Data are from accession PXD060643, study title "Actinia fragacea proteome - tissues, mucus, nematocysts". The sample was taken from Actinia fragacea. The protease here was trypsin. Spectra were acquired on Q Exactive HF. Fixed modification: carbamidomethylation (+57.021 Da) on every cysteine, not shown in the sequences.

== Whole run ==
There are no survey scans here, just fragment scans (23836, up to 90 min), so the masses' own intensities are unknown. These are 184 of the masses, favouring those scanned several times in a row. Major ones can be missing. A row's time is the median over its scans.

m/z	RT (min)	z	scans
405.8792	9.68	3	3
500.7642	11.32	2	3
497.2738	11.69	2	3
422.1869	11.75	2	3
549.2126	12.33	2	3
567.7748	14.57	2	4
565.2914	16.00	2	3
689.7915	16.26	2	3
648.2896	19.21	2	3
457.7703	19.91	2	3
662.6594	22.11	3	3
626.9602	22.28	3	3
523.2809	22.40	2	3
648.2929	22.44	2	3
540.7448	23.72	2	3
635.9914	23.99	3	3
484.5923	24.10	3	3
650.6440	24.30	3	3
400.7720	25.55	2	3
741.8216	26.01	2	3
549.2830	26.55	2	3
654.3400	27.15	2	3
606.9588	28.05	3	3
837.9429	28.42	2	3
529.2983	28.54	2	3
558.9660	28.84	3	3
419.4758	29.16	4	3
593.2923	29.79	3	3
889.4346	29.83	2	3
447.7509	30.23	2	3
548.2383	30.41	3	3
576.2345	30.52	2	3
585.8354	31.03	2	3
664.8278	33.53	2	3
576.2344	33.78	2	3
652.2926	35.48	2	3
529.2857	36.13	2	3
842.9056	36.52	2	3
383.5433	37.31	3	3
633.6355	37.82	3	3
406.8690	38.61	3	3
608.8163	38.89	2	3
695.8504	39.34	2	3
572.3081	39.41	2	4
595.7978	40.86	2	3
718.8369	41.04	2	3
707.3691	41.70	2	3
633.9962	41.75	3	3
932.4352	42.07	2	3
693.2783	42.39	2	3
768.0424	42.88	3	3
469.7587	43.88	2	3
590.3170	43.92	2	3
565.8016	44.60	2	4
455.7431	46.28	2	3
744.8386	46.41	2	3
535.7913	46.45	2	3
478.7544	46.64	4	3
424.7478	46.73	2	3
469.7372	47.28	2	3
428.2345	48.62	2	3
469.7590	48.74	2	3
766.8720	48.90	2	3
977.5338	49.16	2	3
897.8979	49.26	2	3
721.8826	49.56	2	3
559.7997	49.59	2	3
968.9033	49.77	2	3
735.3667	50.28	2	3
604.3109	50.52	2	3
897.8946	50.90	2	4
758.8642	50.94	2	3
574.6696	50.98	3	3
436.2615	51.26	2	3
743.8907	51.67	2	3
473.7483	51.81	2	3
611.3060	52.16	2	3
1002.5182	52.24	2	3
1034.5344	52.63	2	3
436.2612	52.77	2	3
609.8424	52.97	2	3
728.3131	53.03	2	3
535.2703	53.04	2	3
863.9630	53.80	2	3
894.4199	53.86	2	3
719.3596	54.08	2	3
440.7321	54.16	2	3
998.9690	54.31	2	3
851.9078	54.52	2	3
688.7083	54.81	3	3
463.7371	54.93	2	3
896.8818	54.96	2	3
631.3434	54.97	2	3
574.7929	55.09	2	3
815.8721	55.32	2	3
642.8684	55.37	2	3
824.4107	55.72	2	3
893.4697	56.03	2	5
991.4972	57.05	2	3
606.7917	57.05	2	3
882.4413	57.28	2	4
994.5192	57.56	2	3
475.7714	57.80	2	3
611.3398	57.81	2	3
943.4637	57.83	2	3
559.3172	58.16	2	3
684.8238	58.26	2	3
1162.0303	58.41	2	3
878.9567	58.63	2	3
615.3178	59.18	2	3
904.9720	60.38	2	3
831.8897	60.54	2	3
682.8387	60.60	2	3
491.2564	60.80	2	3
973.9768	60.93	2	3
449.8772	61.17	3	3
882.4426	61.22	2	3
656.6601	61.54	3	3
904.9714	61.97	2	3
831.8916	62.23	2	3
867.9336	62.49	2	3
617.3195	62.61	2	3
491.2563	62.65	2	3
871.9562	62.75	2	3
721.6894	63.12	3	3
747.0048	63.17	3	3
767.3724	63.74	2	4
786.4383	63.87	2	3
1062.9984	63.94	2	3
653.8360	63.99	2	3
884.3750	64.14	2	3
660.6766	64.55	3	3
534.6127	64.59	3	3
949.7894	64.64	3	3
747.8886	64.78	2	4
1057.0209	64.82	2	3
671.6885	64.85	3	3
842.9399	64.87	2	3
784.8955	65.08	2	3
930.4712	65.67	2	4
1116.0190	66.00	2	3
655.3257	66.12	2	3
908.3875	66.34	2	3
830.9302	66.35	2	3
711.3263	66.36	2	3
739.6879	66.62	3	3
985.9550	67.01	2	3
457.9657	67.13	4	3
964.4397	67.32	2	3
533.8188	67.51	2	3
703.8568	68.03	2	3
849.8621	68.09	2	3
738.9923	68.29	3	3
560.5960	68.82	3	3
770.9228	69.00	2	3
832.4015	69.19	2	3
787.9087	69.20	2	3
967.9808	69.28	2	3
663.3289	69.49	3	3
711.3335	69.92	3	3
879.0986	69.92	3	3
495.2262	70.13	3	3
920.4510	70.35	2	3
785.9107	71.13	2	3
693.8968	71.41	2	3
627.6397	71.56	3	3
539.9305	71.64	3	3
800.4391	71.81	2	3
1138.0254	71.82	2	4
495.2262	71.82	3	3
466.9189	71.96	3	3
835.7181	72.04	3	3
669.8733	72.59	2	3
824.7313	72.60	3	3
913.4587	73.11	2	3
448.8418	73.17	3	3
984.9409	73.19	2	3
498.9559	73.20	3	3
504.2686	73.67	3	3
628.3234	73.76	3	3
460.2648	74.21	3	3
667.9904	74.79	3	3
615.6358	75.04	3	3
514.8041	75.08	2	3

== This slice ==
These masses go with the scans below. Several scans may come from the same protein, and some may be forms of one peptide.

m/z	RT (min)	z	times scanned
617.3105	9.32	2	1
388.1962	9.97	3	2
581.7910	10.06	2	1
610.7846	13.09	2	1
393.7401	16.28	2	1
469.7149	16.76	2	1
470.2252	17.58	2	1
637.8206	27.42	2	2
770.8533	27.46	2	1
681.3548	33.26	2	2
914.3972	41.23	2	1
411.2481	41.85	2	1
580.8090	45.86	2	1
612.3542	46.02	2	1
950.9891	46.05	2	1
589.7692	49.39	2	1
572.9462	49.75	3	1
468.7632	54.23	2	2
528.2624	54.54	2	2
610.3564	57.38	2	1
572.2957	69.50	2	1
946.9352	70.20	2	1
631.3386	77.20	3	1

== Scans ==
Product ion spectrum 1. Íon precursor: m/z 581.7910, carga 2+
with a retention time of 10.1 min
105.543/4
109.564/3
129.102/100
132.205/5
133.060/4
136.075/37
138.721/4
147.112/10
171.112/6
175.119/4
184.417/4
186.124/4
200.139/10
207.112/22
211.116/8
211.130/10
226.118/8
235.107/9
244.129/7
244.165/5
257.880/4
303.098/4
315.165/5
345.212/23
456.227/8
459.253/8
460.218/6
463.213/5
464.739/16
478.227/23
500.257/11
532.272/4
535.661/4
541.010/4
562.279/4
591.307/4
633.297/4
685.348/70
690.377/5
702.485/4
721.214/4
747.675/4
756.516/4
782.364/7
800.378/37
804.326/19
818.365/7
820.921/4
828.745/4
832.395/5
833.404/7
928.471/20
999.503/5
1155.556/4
Assigned peaks:
y1-18: 129.102
y6: 685.348
y7: 800.378
immonium Y: 136.075
b4: 478.227
y3: 345.212
a2: 207.112
y8: 928.471
y8^2: 464.739
y9^2: 500.257
internal-AK: 200.139
y1: 147.112
b2: 235.107
y8-17^2: 456.227
y4: 459.253
b7: 818.365
internal-KD: 244.129
y7-18: 782.364
b4-18: 460.218
internal-AKD: 315.165
y9: 999.503
Ranking:
#1 YAKDPENPTK	99%
Protein: Large ribosomal subunit protein uL22 (LOC116294631, A0A6P8HZM7, Actinia tenebrosa)

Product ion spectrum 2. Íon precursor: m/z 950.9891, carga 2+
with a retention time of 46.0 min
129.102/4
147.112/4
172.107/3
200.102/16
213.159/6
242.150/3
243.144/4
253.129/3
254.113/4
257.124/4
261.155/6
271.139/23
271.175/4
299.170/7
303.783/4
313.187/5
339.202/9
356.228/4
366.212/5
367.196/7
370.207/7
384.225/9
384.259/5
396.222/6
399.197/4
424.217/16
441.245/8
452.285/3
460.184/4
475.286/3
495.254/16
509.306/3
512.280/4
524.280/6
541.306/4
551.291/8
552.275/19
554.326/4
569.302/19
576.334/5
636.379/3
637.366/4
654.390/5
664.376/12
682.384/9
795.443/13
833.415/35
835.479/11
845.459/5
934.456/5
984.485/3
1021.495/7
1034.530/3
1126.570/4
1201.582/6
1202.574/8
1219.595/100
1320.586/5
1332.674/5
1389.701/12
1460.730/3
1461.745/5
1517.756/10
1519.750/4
Assigned peaks:
y11: 1219.595
y7: 833.415
b3: 271.139
b7: 569.302
b7-17: 552.275
b5-17: 424.217
b2: 200.102
b6-17: 495.254
y13: 1389.701
b8-18: 664.376
y15: 1517.756
internal-AGIP: 339.202
b8: 682.384
b4: 384.225
y11-17: 1202.574
b7-18: 551.291
b5: 441.245
y9: 1021.495
internal-LGAG: 299.170
b4-17: 367.196
y11-18: 1201.582
y2: 261.155
y8: 934.456
b4-18: 366.212
y12: 1332.674
a8: 654.390
internal-AALG: 313.187
y5: 576.334
y14 13C: 1461.745
b6: 512.280
b3-17: 254.113
y1: 147.112
a3: 243.144
internal-TPCT: 460.184
y1-18: 129.102
a7: 541.306
y3-18: 356.228
y4: 475.286
a2: 172.107
y14: 1460.730
b3-18: 253.129
internal-ALG: 242.150
Ranking:
#1 QAALGAGIPTSTPCTTINK	90%
Protein: acetyl-CoA C-acetyltransferase (LOC116304251, A0A6P8IS66, Actinia tenebrosa)

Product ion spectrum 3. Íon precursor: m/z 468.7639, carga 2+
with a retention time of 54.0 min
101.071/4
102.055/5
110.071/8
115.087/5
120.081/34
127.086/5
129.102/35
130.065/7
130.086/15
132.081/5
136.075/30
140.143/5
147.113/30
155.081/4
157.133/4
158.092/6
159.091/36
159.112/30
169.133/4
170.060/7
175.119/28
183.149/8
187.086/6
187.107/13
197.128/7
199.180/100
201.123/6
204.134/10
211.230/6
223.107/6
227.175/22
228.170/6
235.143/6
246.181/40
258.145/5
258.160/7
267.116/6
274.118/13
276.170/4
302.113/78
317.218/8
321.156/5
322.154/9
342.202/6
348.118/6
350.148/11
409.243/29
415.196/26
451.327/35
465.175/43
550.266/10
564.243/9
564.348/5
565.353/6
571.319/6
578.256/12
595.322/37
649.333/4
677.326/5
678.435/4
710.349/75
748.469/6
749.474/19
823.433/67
Assigned peaks:
a2: 199.180
internal-DW: 302.113
y5: 710.349
y6: 823.433
internal-DWY: 465.175
y2: 246.181
y4: 595.322
immonium W: 159.091
y1-18: 129.102
y1: 147.113
immonium Y: 136.075
y3: 409.243
internal-LDW: 415.196
b2: 227.175
y1-17: 130.086
internal-DW-28: 274.118
internal-LDWY: 578.256
internal-WY: 350.148
internal-DWYV: 564.243
internal-WY-28: 322.154
y2-18: 228.170
b3: 342.202
Ranking:
#1 ILDWYVK	99%
Protein: Transaldolase (LOC116300238, A0A6P8IA19, Actinia tenebrosa)

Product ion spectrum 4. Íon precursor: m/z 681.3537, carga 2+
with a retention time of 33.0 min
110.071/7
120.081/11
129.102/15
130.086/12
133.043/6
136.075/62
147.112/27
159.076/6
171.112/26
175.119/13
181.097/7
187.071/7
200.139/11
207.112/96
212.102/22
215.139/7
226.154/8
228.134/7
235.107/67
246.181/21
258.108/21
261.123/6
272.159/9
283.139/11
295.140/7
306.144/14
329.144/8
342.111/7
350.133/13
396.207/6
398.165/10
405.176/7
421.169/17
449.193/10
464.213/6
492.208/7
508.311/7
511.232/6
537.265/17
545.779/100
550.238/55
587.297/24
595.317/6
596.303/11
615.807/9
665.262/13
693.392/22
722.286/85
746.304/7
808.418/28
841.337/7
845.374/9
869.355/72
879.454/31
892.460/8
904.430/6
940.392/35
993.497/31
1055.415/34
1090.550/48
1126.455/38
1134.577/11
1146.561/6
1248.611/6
Assigned peaks:
y10^2: 545.779
immonium Y: 136.075
y10: 1090.550
y8: 879.454
y9: 993.497
y7: 808.418
y1: 147.112
b2: 171.112
y11-18^2: 587.297
y6: 693.392
y2: 246.181
b6-17: 537.265
y1-18: 129.102
y1-17: 130.086
y11^2: 596.303
internal-PNA: 283.139
internal-PNAD: 398.165
b3: 272.159
y12-18^2: 615.807
y4: 508.311
y12: 1248.611
Ranking:
#1 LGTPNADGQYVVK	99%
Protein: Costars family protein v1g158749-like (LOC116299369, A0A6P8I5P4, Actinia tenebrosa)

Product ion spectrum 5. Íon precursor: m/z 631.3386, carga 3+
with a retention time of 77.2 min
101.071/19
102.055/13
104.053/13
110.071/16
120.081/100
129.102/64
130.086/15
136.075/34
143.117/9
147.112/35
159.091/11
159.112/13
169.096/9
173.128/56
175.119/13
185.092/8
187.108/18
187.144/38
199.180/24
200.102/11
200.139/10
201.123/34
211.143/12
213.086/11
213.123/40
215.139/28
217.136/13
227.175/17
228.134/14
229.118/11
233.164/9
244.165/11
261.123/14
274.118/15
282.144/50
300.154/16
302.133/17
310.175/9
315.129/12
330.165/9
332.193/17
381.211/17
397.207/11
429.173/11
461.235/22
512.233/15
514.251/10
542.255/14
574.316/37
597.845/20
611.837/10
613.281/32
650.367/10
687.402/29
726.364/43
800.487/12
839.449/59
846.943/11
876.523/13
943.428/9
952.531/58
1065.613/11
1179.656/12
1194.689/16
Assigned peaks:
y1-18: 129.102
y7: 839.449
y8: 952.531
b3-18: 282.144
y6: 726.364
b2: 213.123
y1: 147.112
immonium Y: 136.075
y5: 613.281
immonium Q: 101.071
b4-18: 381.211
internal-SVD: 302.133
b3: 300.154
y1-17: 130.086
y4: 512.233
internal-DAQ: 315.129
y10: 1179.656
internal-DAQN: 429.173
y3: 397.207
y9: 1065.613
b5: 514.251
internal-LTD: 330.165
y2: 310.175
Ranking:
#1 (ac)-AVSVDAQNILLLTDSYK	99%
Protein: Nicotinamide phosphoribosyltransferase (LOC116308254, A0A6P8J4D9, Actinia tenebrosa)

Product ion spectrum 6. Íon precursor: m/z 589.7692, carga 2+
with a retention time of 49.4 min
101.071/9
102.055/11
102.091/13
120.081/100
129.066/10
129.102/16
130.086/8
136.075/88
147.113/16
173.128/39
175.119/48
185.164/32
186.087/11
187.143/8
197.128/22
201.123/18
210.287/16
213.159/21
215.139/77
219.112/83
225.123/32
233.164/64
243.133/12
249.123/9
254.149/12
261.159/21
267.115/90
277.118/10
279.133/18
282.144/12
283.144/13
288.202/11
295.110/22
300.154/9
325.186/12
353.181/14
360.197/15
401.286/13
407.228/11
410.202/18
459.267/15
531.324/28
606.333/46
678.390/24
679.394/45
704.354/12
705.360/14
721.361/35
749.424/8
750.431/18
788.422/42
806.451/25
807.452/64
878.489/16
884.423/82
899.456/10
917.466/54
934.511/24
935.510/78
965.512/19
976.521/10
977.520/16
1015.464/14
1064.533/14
Assigned peaks:
immonium F: 120.081
a2: 267.115
immonium Y: 136.075
y7: 884.423
y1: 175.119
y5: 606.333
y6: 721.361
b2: 295.110
y3: 360.197
y4: 459.267
y8: 1015.464
Ranking:
#1 YMYDFVANR	99%
Protein: Aminopeptidase N-like (LOC116293747, A0A6P8HWU7, Actinia tenebrosa)
Probably mixed in: ELGAGAFGTVVR [z=2] - b2 243.133, b3 300.154, y5 531.324, y6 678.390, y7 749.424, y8 806.451, y10 934.511

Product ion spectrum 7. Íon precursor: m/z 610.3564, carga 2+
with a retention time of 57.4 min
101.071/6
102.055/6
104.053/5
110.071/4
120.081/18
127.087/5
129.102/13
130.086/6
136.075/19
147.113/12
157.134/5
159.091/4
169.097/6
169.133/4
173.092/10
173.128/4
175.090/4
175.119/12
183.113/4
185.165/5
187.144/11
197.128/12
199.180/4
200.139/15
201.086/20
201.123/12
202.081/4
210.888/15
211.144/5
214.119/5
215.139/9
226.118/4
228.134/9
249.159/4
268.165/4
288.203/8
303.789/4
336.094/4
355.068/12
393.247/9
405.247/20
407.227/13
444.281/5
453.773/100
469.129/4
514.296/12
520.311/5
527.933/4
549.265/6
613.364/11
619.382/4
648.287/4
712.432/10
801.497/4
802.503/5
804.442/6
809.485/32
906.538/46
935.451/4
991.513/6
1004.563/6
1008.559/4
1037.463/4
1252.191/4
Assigned peaks:
y8^2: 453.773
y8: 906.538
y7: 809.485
b2: 201.086
y7^2: 405.247
internal-PV: 197.128
y1: 175.119
y4: 514.296
y5: 613.364
y6: 712.432
a2: 173.092
internal-PPVV: 393.247
y2: 288.203
a1: 102.055
internal-IP: 211.144
internal-PV-28: 169.133
Ranking:
#1 EAIPPVVPELR	99%
Protein: non-specific serine/threonine protein kinase (LOC116305730, A0A6P8IWV1, Actinia tenebrosa)

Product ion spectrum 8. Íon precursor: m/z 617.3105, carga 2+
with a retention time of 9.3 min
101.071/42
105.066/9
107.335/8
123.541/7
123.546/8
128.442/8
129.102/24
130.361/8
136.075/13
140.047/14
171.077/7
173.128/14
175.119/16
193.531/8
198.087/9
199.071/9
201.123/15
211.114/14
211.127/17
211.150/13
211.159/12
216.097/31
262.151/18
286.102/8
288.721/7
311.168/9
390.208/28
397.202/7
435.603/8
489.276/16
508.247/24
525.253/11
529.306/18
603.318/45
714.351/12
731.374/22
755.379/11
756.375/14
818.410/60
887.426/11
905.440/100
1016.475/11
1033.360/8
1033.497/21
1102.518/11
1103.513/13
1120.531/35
Assigned peaks:
y8: 905.440
y7: 818.410
y5: 603.318
immonium Q: 101.071
y10: 1120.531
internal-SQ: 216.097
y3: 390.208
y9-18^2: 508.247
y6: 731.374
y9: 1033.497
y2: 262.151
y4: 489.276
y1: 175.119
b2: 201.123
a2: 173.128
y10-17: 1103.513
y6-17: 714.351
y9-17: 1016.475
y8-18: 887.426
y10-18: 1102.518
internal-SQ-18: 198.087
b3-18: 311.168
Ranking:
#1 ISQSSQNVQSR	99%
Protein: non-specific serine/threonine protein kinase (LOC116305730, A0A6P8IWV1, Actinia tenebrosa)

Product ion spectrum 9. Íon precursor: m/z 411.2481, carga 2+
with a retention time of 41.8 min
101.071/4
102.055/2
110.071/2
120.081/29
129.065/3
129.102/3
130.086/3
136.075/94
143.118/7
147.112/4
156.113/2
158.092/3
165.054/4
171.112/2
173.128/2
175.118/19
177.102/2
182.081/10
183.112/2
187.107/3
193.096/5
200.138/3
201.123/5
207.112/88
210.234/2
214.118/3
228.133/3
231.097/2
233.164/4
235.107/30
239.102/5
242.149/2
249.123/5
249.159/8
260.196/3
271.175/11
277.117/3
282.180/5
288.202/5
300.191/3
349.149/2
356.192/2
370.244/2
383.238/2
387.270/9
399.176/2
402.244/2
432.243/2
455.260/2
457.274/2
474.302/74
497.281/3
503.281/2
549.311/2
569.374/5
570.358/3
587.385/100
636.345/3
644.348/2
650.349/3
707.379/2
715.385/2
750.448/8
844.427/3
Assigned peaks:
y5: 587.385
immonium Y: 136.075
a2: 207.112
y4: 474.302
b2: 235.107
y1: 175.118
y2-17: 271.175
y3: 387.270
y6: 750.448
y5-18: 569.374
internal-LS: 201.123
y2: 288.202
internal-LSV-18: 282.180
internal-LSV: 300.191
y5-17: 570.358
internal-SV: 187.107
y1-17: 158.092
y3-17: 370.244
internal-LS-28: 173.128
y4-17: 457.274
precursor-18^2: 402.244
internal-LS-18: 183.112
Ranking:
#1 AYLSVLR	99%
Protein: thiopurine S-methyltransferase (LOC116308911, A0A6P8J5A9, Actinia tenebrosa)
Probably mixed in: LFEEAFNHVK [z=3] - y1 147.112, y3 383.238, y4 497.281, y5 644.348, y6 715.385, y7 844.427

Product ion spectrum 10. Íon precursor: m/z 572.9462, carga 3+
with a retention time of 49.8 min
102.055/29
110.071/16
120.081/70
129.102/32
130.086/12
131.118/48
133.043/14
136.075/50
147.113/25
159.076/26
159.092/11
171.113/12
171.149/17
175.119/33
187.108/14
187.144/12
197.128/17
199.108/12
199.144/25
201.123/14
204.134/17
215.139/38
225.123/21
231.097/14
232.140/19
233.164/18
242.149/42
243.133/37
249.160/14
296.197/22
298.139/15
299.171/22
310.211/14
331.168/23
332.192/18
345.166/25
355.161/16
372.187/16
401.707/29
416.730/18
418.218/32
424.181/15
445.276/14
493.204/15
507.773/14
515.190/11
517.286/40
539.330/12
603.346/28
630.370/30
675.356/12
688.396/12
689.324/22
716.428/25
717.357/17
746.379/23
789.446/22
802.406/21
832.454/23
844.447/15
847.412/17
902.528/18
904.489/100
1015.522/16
Assigned peaks:
immonium Y: 136.075
y1-18: 129.102
immonium E: 102.055
a2: 159.076
y1: 147.113
y13^2: 717.357
immonium H: 110.071
y1-17: 130.086
Ranking:
#1 DAPTYGGHLMEDAIVK	60%
#2 other	40%
Protein: acetyl-CoA C-acetyltransferase (LOC116304251, A0A6P8IS66, Actinia tenebrosa), if the peptide is right

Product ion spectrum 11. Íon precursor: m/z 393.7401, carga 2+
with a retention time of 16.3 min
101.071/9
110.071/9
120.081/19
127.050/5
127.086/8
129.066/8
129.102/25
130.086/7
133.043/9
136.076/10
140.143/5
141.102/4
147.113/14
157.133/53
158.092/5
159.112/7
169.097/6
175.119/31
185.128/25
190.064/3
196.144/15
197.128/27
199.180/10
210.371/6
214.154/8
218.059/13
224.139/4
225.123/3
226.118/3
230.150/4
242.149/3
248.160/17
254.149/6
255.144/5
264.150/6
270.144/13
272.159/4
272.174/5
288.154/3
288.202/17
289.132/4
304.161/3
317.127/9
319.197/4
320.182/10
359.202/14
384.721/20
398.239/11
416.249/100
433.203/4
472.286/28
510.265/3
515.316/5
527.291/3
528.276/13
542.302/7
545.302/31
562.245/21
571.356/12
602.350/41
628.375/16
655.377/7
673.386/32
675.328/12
Assigned peaks:
y4: 416.249
a2: 157.133
y6: 602.350
y7: 673.386
b2: 185.128
y1-18: 129.102
y2: 248.160
y1: 147.113
internal-PAT: 270.144
y4-18: 398.239
y1-17: 130.086
y7-18: 655.377
b3-18: 254.149
y5: 515.316
y2-18: 230.150
b3: 272.159
y3: 319.197
Ranking:
#1 LASVPATK	99%
Protein: acetyl-CoA C-acetyltransferase (LOC116304251, A0A6P8IS66, Actinia tenebrosa)

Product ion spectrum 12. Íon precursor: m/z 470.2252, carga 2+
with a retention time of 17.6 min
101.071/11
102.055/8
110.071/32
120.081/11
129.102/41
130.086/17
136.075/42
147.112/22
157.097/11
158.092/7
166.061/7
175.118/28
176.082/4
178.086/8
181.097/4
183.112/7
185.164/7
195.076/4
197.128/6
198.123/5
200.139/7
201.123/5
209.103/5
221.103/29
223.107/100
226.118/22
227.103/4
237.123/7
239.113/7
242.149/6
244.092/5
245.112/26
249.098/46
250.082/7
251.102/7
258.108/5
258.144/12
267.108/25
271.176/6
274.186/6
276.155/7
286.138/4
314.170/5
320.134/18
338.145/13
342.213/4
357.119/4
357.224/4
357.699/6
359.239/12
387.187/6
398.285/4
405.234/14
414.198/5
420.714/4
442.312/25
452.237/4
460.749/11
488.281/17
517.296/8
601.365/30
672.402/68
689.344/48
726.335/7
Assigned peaks:
a2: 223.107
y6: 689.344
immonium Y: 136.075
y1-18: 129.102
y1: 147.112
y1-17: 130.086
y2-18: 258.144
immonium Q: 101.071
y4: 517.296
immonium E: 102.055
y2: 276.155
b2: 251.102
y3-17: 387.187
internal-GDLQ: 414.198
internal-GDL: 286.138
Ranking:
#1 SYGDLQEK	98%
Protein: non-specific serine/threonine protein kinase (LOC116305730, A0A6P8IWV1, Actinia tenebrosa)
Probably mixed in: EHAIEALR [z=2] - y1 175.118, b2 267.108, b3 338.145, y3 359.239, y4 488.281, y5 601.365, y6 672.402

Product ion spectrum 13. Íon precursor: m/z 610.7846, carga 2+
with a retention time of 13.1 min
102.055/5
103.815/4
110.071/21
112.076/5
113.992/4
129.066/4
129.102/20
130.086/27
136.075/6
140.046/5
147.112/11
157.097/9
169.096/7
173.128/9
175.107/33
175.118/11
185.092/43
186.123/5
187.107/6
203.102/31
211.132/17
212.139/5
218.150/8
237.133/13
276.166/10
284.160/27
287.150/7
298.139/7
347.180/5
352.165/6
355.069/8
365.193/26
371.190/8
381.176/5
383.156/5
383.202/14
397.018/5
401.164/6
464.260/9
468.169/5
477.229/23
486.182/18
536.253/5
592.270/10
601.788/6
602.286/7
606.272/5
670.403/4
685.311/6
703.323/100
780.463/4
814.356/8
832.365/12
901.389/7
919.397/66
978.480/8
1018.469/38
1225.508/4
Assigned peaks:
y7: 703.323
y9: 919.397
b2-18: 185.092
y10: 1018.469
a2: 175.107
b2: 203.102
y1-17: 130.086
b3-18: 284.160
y5: 477.229
y1-18: 129.102
internal-PEGSD: 486.182
y8: 832.365
y1: 147.112
y2: 218.150
b4-18: 371.190
y8-18: 814.356
internal-VS-18: 169.096
y9-18: 901.389
y7^2: 352.165
y7-18: 685.311
internal-VS: 187.107
y6: 606.272
immonium E: 102.055
Ranking:
#1 TTVSEPEGSDAK	99%
Protein: thiopurine S-methyltransferase (LOC116308911, A0A6P8J5A9, Actinia tenebrosa)

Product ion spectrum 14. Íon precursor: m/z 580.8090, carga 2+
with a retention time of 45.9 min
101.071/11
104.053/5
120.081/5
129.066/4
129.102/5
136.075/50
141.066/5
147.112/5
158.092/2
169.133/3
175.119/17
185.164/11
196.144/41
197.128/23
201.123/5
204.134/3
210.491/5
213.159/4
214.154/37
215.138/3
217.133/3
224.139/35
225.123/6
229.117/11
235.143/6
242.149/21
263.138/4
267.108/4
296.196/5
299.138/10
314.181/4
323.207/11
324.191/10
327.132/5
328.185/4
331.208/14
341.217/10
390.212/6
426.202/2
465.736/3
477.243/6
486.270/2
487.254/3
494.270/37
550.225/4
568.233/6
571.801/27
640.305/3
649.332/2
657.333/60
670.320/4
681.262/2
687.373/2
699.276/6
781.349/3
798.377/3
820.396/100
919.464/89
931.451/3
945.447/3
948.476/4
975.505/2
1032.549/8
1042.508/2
Assigned peaks:
y6: 820.396
y7: 919.464
y5: 657.333
immonium Y: 136.075
a2: 214.154
y4: 494.270
b2-18: 224.139
precursor-18^2: 571.801
b2: 242.149
y1: 175.119
y3: 331.208
internal-LV-28: 185.164
b3-18: 323.207
a1: 101.071
b3: 341.217
internal-YY-28: 299.138
b3-17: 324.191
y8: 1032.549
y4-17: 477.243
b2-17: 225.123
internal-VY-28: 235.143
internal-YY: 327.132
internal-VY: 263.138
internal-LV: 213.159
y3-17: 314.181
y5-17: 640.305
b4-17: 487.254
b4-18: 486.270
y1-17: 158.092
internal-VYY: 426.202
b5-18: 649.332
Ranking:
#1 QLVYYYGVR	99%
Protein: Aminopeptidase N-like (LOC116293747, A0A6P8HWU7, Actinia tenebrosa)

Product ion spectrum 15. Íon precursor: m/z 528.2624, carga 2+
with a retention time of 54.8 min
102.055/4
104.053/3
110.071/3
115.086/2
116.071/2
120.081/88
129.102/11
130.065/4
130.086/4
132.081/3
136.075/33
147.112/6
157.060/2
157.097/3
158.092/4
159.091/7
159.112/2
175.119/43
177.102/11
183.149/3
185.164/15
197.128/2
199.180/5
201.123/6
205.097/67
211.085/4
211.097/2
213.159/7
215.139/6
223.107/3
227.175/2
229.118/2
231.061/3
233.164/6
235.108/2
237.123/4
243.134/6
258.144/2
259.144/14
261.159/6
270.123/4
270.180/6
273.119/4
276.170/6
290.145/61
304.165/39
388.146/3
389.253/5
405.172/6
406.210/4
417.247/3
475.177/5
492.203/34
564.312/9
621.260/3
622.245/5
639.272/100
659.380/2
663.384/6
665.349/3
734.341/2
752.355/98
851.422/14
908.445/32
Assigned peaks:
y5: 639.272
y6: 752.355
immonium F: 120.081
b2: 205.097
y2: 290.145
y1: 175.119
b3: 304.165
y4: 492.203
y8: 908.445
internal-VL-28: 185.164
y7: 851.422
internal-GV-28: 129.102
a2: 177.102
b5: 564.312
internal-VL: 213.159
y3: 405.172
internal-LF-28: 233.164
a3: 276.170
internal-GVL: 270.180
internal-LF: 261.159
a4: 389.253
y5-17: 622.245
y4-17: 475.177
y2-17: 273.119
y1-17: 158.092
y3-17: 388.146
y5-18: 621.260
internal-GV: 157.097
b4: 417.247
internal-DD: 231.061
y6-18: 734.341
internal-FS: 235.108
Ranking:
#1 FGVLFSDDR	99%
Protein: Costars family protein v1g158749-like (LOC116299369, A0A6P8I5P4, Actinia tenebrosa)

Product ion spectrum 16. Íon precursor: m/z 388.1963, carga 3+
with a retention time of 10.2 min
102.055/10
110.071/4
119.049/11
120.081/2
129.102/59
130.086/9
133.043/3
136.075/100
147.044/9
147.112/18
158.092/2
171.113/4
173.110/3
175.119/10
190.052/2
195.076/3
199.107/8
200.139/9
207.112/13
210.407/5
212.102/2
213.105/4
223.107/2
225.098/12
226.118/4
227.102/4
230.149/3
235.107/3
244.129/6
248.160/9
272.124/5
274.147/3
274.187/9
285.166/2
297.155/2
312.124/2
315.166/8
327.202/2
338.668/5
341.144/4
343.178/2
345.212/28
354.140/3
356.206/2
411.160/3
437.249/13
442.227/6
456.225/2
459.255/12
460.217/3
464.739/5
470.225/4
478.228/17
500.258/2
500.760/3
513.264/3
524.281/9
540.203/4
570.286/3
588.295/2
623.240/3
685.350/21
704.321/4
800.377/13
Same neutral mass as scan 1, at another charge and at about the same time. Recurring here: scan 1's b4, y1, y3, y4, y6, y7, y8^2 and y9^2.
Assigned peaks:
immonium Y: 136.075
y1-18: 129.102
y3: 345.212
y6: 685.350
y1: 147.112
b4: 478.228
y7: 800.377
a2: 207.112
y4: 459.255
immonium E: 102.055
internal-AK: 200.139
y2: 248.160
y1-17: 130.086
internal-AKD: 315.166
internal-PT: 199.107
internal-KD: 244.129
y4-17: 442.227
y8^2: 464.739
internal-KDPE: 470.225
internal-PT-28: 171.113
internal-PE: 227.102
b6: 704.321
internal-PEN: 341.144
y5-18: 570.286
y3^2: 173.110
y2-18: 230.149
b4-18: 460.217
b2: 235.107
y9^2 13C: 500.760
y8-17^2: 456.225
y6^2: 343.178
y3-18: 327.202
y9^2: 500.258
internal-NP: 212.102
y5: 588.295
Ranking:
#1 YAKDPENPTK	99%
Protein: Large ribosomal subunit protein uL22 (LOC116294631, A0A6P8HZM7, Actinia tenebrosa)

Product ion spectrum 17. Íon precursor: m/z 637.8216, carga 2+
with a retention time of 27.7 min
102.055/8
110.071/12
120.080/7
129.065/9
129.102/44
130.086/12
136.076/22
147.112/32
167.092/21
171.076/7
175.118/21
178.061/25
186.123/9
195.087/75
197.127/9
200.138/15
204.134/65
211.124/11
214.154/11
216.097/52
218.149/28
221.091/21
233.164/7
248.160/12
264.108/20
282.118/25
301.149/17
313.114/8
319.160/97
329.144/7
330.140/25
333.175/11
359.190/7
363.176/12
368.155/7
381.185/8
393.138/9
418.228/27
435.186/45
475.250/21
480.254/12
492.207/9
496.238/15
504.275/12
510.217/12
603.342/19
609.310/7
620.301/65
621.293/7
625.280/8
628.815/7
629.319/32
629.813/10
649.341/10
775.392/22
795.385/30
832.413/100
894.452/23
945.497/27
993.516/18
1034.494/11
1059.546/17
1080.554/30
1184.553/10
Assigned peaks:
b2: 195.087
y1-18: 129.102
y1: 147.112
y10: 1080.554
y7: 795.385
y2: 218.149
b3: 282.118
y8: 894.452
immonium Y: 136.076
a2: 167.092
b3-18: 264.108
y9: 993.516
y4: 496.238
y2-18: 200.138
y1-17: 130.086
immonium H: 110.071
b4-18: 363.176
b5: 480.254
y3: 333.175
immonium E: 102.055
y5: 625.280
b4: 381.185
precursor-18^2: 628.815
y11^2: 609.310
Ranking:
#1 GHSVVGIEYDAK	99%
Protein: thiopurine S-methyltransferase (LOC116308911, A0A6P8J5A9, Actinia tenebrosa)
Probably mixed in: TNNLGGDVTVER [z=2] - y1 175.118, b2 216.097, b3 330.140, y4 504.275, y5 603.342, y7 775.392, y8 832.413, y9 945.497

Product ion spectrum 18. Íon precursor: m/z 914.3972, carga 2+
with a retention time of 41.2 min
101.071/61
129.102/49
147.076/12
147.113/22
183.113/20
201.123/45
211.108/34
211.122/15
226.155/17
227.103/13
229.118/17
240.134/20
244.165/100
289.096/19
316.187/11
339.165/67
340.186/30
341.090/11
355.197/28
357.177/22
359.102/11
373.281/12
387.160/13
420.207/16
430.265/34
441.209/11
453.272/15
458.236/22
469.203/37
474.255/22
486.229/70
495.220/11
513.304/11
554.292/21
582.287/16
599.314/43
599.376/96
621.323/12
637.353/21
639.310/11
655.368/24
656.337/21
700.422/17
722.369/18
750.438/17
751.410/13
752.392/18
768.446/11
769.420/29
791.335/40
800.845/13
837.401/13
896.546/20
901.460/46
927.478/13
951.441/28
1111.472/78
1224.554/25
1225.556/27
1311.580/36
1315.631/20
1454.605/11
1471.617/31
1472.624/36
Assigned peaks:
y2: 244.165
y9: 1111.472
b3-18: 339.165
immonium Q: 101.071
y1-18: 129.102
a2: 201.123
y13-18^2: 791.335
y12 13C: 1472.624
y11: 1311.580
b2-18: 211.108
y12: 1471.617
y8: 951.441
y3-18: 355.197
y10 13C: 1225.556
y10: 1224.554
b3: 357.177
y4: 474.255
y1: 147.113
y6: 722.369
y2-18: 226.155
b2: 229.118
y7: 837.401
y5: 621.323
Ranking:
#1 EVQCSLCNDTFTEPK	99%
Protein: Tripartite motif-containing protein 3-like (LOC116301266, A0A6P8IHF7, Actinia tenebrosa)

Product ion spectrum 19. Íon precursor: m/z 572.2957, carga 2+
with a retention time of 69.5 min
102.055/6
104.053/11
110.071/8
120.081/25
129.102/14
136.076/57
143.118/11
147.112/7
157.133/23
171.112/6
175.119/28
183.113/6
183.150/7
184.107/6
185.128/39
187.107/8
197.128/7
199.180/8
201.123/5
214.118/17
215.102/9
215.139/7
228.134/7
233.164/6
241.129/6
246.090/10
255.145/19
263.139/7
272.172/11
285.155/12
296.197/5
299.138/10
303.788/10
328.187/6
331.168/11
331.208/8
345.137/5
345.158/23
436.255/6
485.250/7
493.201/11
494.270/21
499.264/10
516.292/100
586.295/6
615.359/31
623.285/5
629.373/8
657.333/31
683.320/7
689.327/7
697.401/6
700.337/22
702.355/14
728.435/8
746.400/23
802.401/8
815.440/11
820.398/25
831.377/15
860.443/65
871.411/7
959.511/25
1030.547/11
Against scan 14, the neutral mass is about 17.03 Da lighter. Recurring here: scan 14's y1, y3, y4, y5 and y6.
Assigned peaks:
immonium Y: 136.076
y5: 657.333
y1: 175.119
y6: 820.398
y4: 494.270
y3: 331.208
a2: 197.128
a3: 296.197
Ranking:
#1 (pyro)-QLVYYYGVR	99%
Protein: Aminopeptidase N-like (LOC116293747, A0A6P8HWU7, Actinia tenebrosa)

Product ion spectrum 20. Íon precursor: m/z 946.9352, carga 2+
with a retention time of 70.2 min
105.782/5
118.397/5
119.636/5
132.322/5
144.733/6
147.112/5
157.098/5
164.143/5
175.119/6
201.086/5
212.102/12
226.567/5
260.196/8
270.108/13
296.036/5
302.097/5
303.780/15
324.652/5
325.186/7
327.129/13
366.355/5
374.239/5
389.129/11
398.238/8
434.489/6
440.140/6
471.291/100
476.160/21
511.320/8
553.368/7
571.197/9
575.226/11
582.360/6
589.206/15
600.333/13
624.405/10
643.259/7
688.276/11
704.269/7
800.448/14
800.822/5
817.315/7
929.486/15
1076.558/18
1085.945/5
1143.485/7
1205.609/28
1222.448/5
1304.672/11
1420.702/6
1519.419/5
Assigned peaks:
y4: 471.291
y10: 1205.609
y9: 1076.558
b6: 589.206
y8: 929.486
y7: 800.448
y5: 600.333
b3-18: 270.108
b4-18: 327.129
internal-PN: 212.102
b7: 688.276
y11: 1304.672
internal-SGED: 389.129
b6-18: 571.197
y2: 260.196
b8: 817.315
internal-PNI: 325.186
internal-GED: 302.097
y3: 374.239
y1: 147.112
b2: 201.086
Ranking:
#1 (ac)-ASSGEDVEFESLEPNIK	90%
Protein: ATPase ASNA1 homolog (LOC116288856, A0A6P8HG64, Actinia tenebrosa)

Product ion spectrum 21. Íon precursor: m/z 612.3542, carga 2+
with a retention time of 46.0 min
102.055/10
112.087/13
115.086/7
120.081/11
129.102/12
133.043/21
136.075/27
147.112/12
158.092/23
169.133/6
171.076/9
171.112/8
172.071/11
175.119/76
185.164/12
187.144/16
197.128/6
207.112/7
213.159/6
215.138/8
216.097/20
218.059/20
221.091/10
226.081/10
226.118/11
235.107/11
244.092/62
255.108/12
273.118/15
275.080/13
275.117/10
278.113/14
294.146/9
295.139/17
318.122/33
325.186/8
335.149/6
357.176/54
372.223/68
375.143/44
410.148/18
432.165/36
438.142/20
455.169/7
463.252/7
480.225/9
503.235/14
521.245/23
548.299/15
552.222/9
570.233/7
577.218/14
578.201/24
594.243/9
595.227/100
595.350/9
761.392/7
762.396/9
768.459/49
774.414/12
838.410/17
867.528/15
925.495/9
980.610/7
Assigned peaks:
y3: 372.223
b2: 244.092
b3: 357.176
y7: 768.459
a2: 216.097
y8: 867.528
y1: 147.112
y1-18: 129.102
b2-18: 226.081
immonium E: 102.055
y9: 980.610
Ranking:
#1 NEIVPVSIPQK	99%
Protein: acetyl-CoA C-acetyltransferase (LOC116304251, A0A6P8IS66, Actinia tenebrosa)

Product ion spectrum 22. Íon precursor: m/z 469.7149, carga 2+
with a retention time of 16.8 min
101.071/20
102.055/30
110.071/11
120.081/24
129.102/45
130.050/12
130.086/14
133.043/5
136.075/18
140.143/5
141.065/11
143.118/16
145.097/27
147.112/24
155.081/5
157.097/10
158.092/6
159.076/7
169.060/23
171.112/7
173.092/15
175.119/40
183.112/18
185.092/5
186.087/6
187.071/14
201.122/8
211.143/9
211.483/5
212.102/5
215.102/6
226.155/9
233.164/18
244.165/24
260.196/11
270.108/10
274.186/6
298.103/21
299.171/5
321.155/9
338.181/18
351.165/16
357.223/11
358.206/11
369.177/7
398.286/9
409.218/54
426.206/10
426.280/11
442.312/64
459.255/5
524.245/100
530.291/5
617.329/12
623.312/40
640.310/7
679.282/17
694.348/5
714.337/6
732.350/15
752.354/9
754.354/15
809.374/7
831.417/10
Assigned peaks:
y4: 524.245
y3: 409.218
y5: 623.312
y1: 175.119
a1: 102.055
b2-18: 169.060
b3-18: 298.103
y2: 338.181
immonium Y: 136.075
b2: 187.071
y6: 752.354
y2-17: 321.155
y7: 809.374
a2: 159.076
y1-17: 158.092
Ranking:
#1 EGEVDAYR	99%
Protein: Nicotinamide phosphoribosyltransferase (LOC116308254, A0A6P8J4D9, Actinia tenebrosa)

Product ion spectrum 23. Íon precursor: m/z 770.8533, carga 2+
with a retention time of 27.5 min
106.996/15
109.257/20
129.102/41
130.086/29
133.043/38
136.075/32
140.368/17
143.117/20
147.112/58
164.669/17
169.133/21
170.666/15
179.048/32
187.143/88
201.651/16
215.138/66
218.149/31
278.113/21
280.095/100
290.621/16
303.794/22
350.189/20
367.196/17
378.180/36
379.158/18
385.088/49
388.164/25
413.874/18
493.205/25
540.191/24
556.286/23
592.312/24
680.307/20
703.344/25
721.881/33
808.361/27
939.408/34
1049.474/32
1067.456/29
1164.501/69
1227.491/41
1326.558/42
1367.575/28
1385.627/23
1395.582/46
Assigned peaks:
a2: 187.143
b10: 1164.501
b2: 215.138
y1: 147.112
y11: 1326.558
y10: 1227.491
y1-18: 129.102
immonium C(cam): 133.043
y8: 939.408
y1-17: 130.086
y9: 1067.456
y7: 808.361
internal-VCQ: 388.164
y6: 680.307
Ranking:
#1 TIVCQMQSESTEK	99%
Protein: MMS19 nucleotide excision repair protein (LOC116291284, A0A6P8HNP9, Actinia tenebrosa)

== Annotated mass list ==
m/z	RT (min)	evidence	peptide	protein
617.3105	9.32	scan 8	ISQSSQNVQSR	non-specific serine/threonine protein kinase (A0A6P8IWV1)
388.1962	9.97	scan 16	YAKDPENPTK	Large ribosomal subunit protein uL22 (A0A6P8HZM7)
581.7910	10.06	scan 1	YAKDPENPTK	Large ribosomal subunit protein uL22 (A0A6P8HZM7)
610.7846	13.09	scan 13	TTVSEPEGSDAK	thiopurine S-methyltransferase (A0A6P8J5A9)
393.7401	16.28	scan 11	LASVPATK	acetyl-CoA C-acetyltransferase (A0A6P8IS66)
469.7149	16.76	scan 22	EGEVDAYR	Nicotinamide phosphoribosyltransferase (A0A6P8J4D9)
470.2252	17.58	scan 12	SYGDLQEK	non-specific serine/threonine protein kinase (A0A6P8IWV1)
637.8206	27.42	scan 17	GHSVVGIEYDAK	thiopurine S-methyltransferase (A0A6P8J5A9)
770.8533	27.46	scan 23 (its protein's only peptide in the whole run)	TIVCQMQSESTEK	MMS19 nucleotide excision repair protein (A0A6P8HNP9) (rests on one peptide)
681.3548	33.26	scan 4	LGTPNADGQYVVK	Costars family protein v1g158749-like (A0A6P8I5P4)
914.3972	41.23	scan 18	EVQCSLCNDTFTEPK	Tripartite motif-containing protein 3-like (A0A6P8IHF7)
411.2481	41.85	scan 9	AYLSVLR	thiopurine S-methyltransferase (A0A6P8J5A9)
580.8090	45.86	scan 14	QLVYYYGVR	Aminopeptidase N-like (A0A6P8HWU7)
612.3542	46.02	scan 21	NEIVPVSIPQK	acetyl-CoA C-acetyltransferase (A0A6P8IS66)
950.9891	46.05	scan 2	QAALGAGIPTSTPCTTINK	acetyl-CoA C-acetyltransferase (A0A6P8IS66)
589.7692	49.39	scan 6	YMYDFVANR	Aminopeptidase N-like (A0A6P8HWU7)
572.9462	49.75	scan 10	DAPTYGGHLMEDAIVK (uncertain)	acetyl-CoA C-acetyltransferase (A0A6P8IS66), if the peptide is right
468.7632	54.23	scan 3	ILDWYVK	Transaldolase (A0A6P8IA19)
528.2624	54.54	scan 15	FGVLFSDDR	Costars family protein v1g158749-like (A0A6P8I5P4)
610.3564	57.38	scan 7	EAIPPVVPELR	non-specific serine/threonine protein kinase (A0A6P8IWV1)
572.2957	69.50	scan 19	(pyro)-QLVYYYGVR	Aminopeptidase N-like (A0A6P8HWU7)
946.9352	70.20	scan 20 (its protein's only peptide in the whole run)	(ac)-ASSGEDVEFESLEPNIK	ATPase ASNA1 homolog (A0A6P8HG64) (rests on one peptide)
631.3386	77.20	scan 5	(ac)-AVSVDAQNILLLTDSYK	Nicotinamide phosphoribosyltransferase (A0A6P8J4D9)

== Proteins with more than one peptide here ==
- Scans 2, 11 and 21: 3 peptides of acetyl-CoA C-acetyltransferase (LOC116304251, A0A6P8IS66, Actinia tenebrosa). These scans cover residues 52-59, 99-117 and 226-236 of its 421 residues. Scan 10 may belong here too.
- Scans 4 and 15: 2 peptides of Costars family protein v1g158749-like (LOC116299369, A0A6P8I5P4, Actinia tenebrosa). These scans cover residues 17-38 of its 82 residues.
- Scans 5 and 22: 2 peptides of Nicotinamide phosphoribosyltransferase (LOC116308254, A0A6P8J4D9, Actinia tenebrosa). These scans cover residues 2-18 and 243-250 of its 475 residues.
- Scans 6, 14 and 19: 2 peptides of Aminopeptidase N-like (LOC116293747, A0A6P8HWU7, Actinia tenebrosa). These scans cover residues 15-23 and 82-90 of its 187 residues.
- Scans 7, 8 and 12: 3 peptides of non-specific serine/threonine protein kinase (LOC116305730, A0A6P8IWV1, Actinia tenebrosa). These scans cover residues 347-357, 538-548 and 590-597 of its 1397 residues.
- Scans 9, 13 and 17: 3 peptides of thiopurine S-methyltransferase (LOC116308911, A0A6P8J5A9, Actinia tenebrosa). These scans cover residues 73-84 and 148-166 of its 244 residues.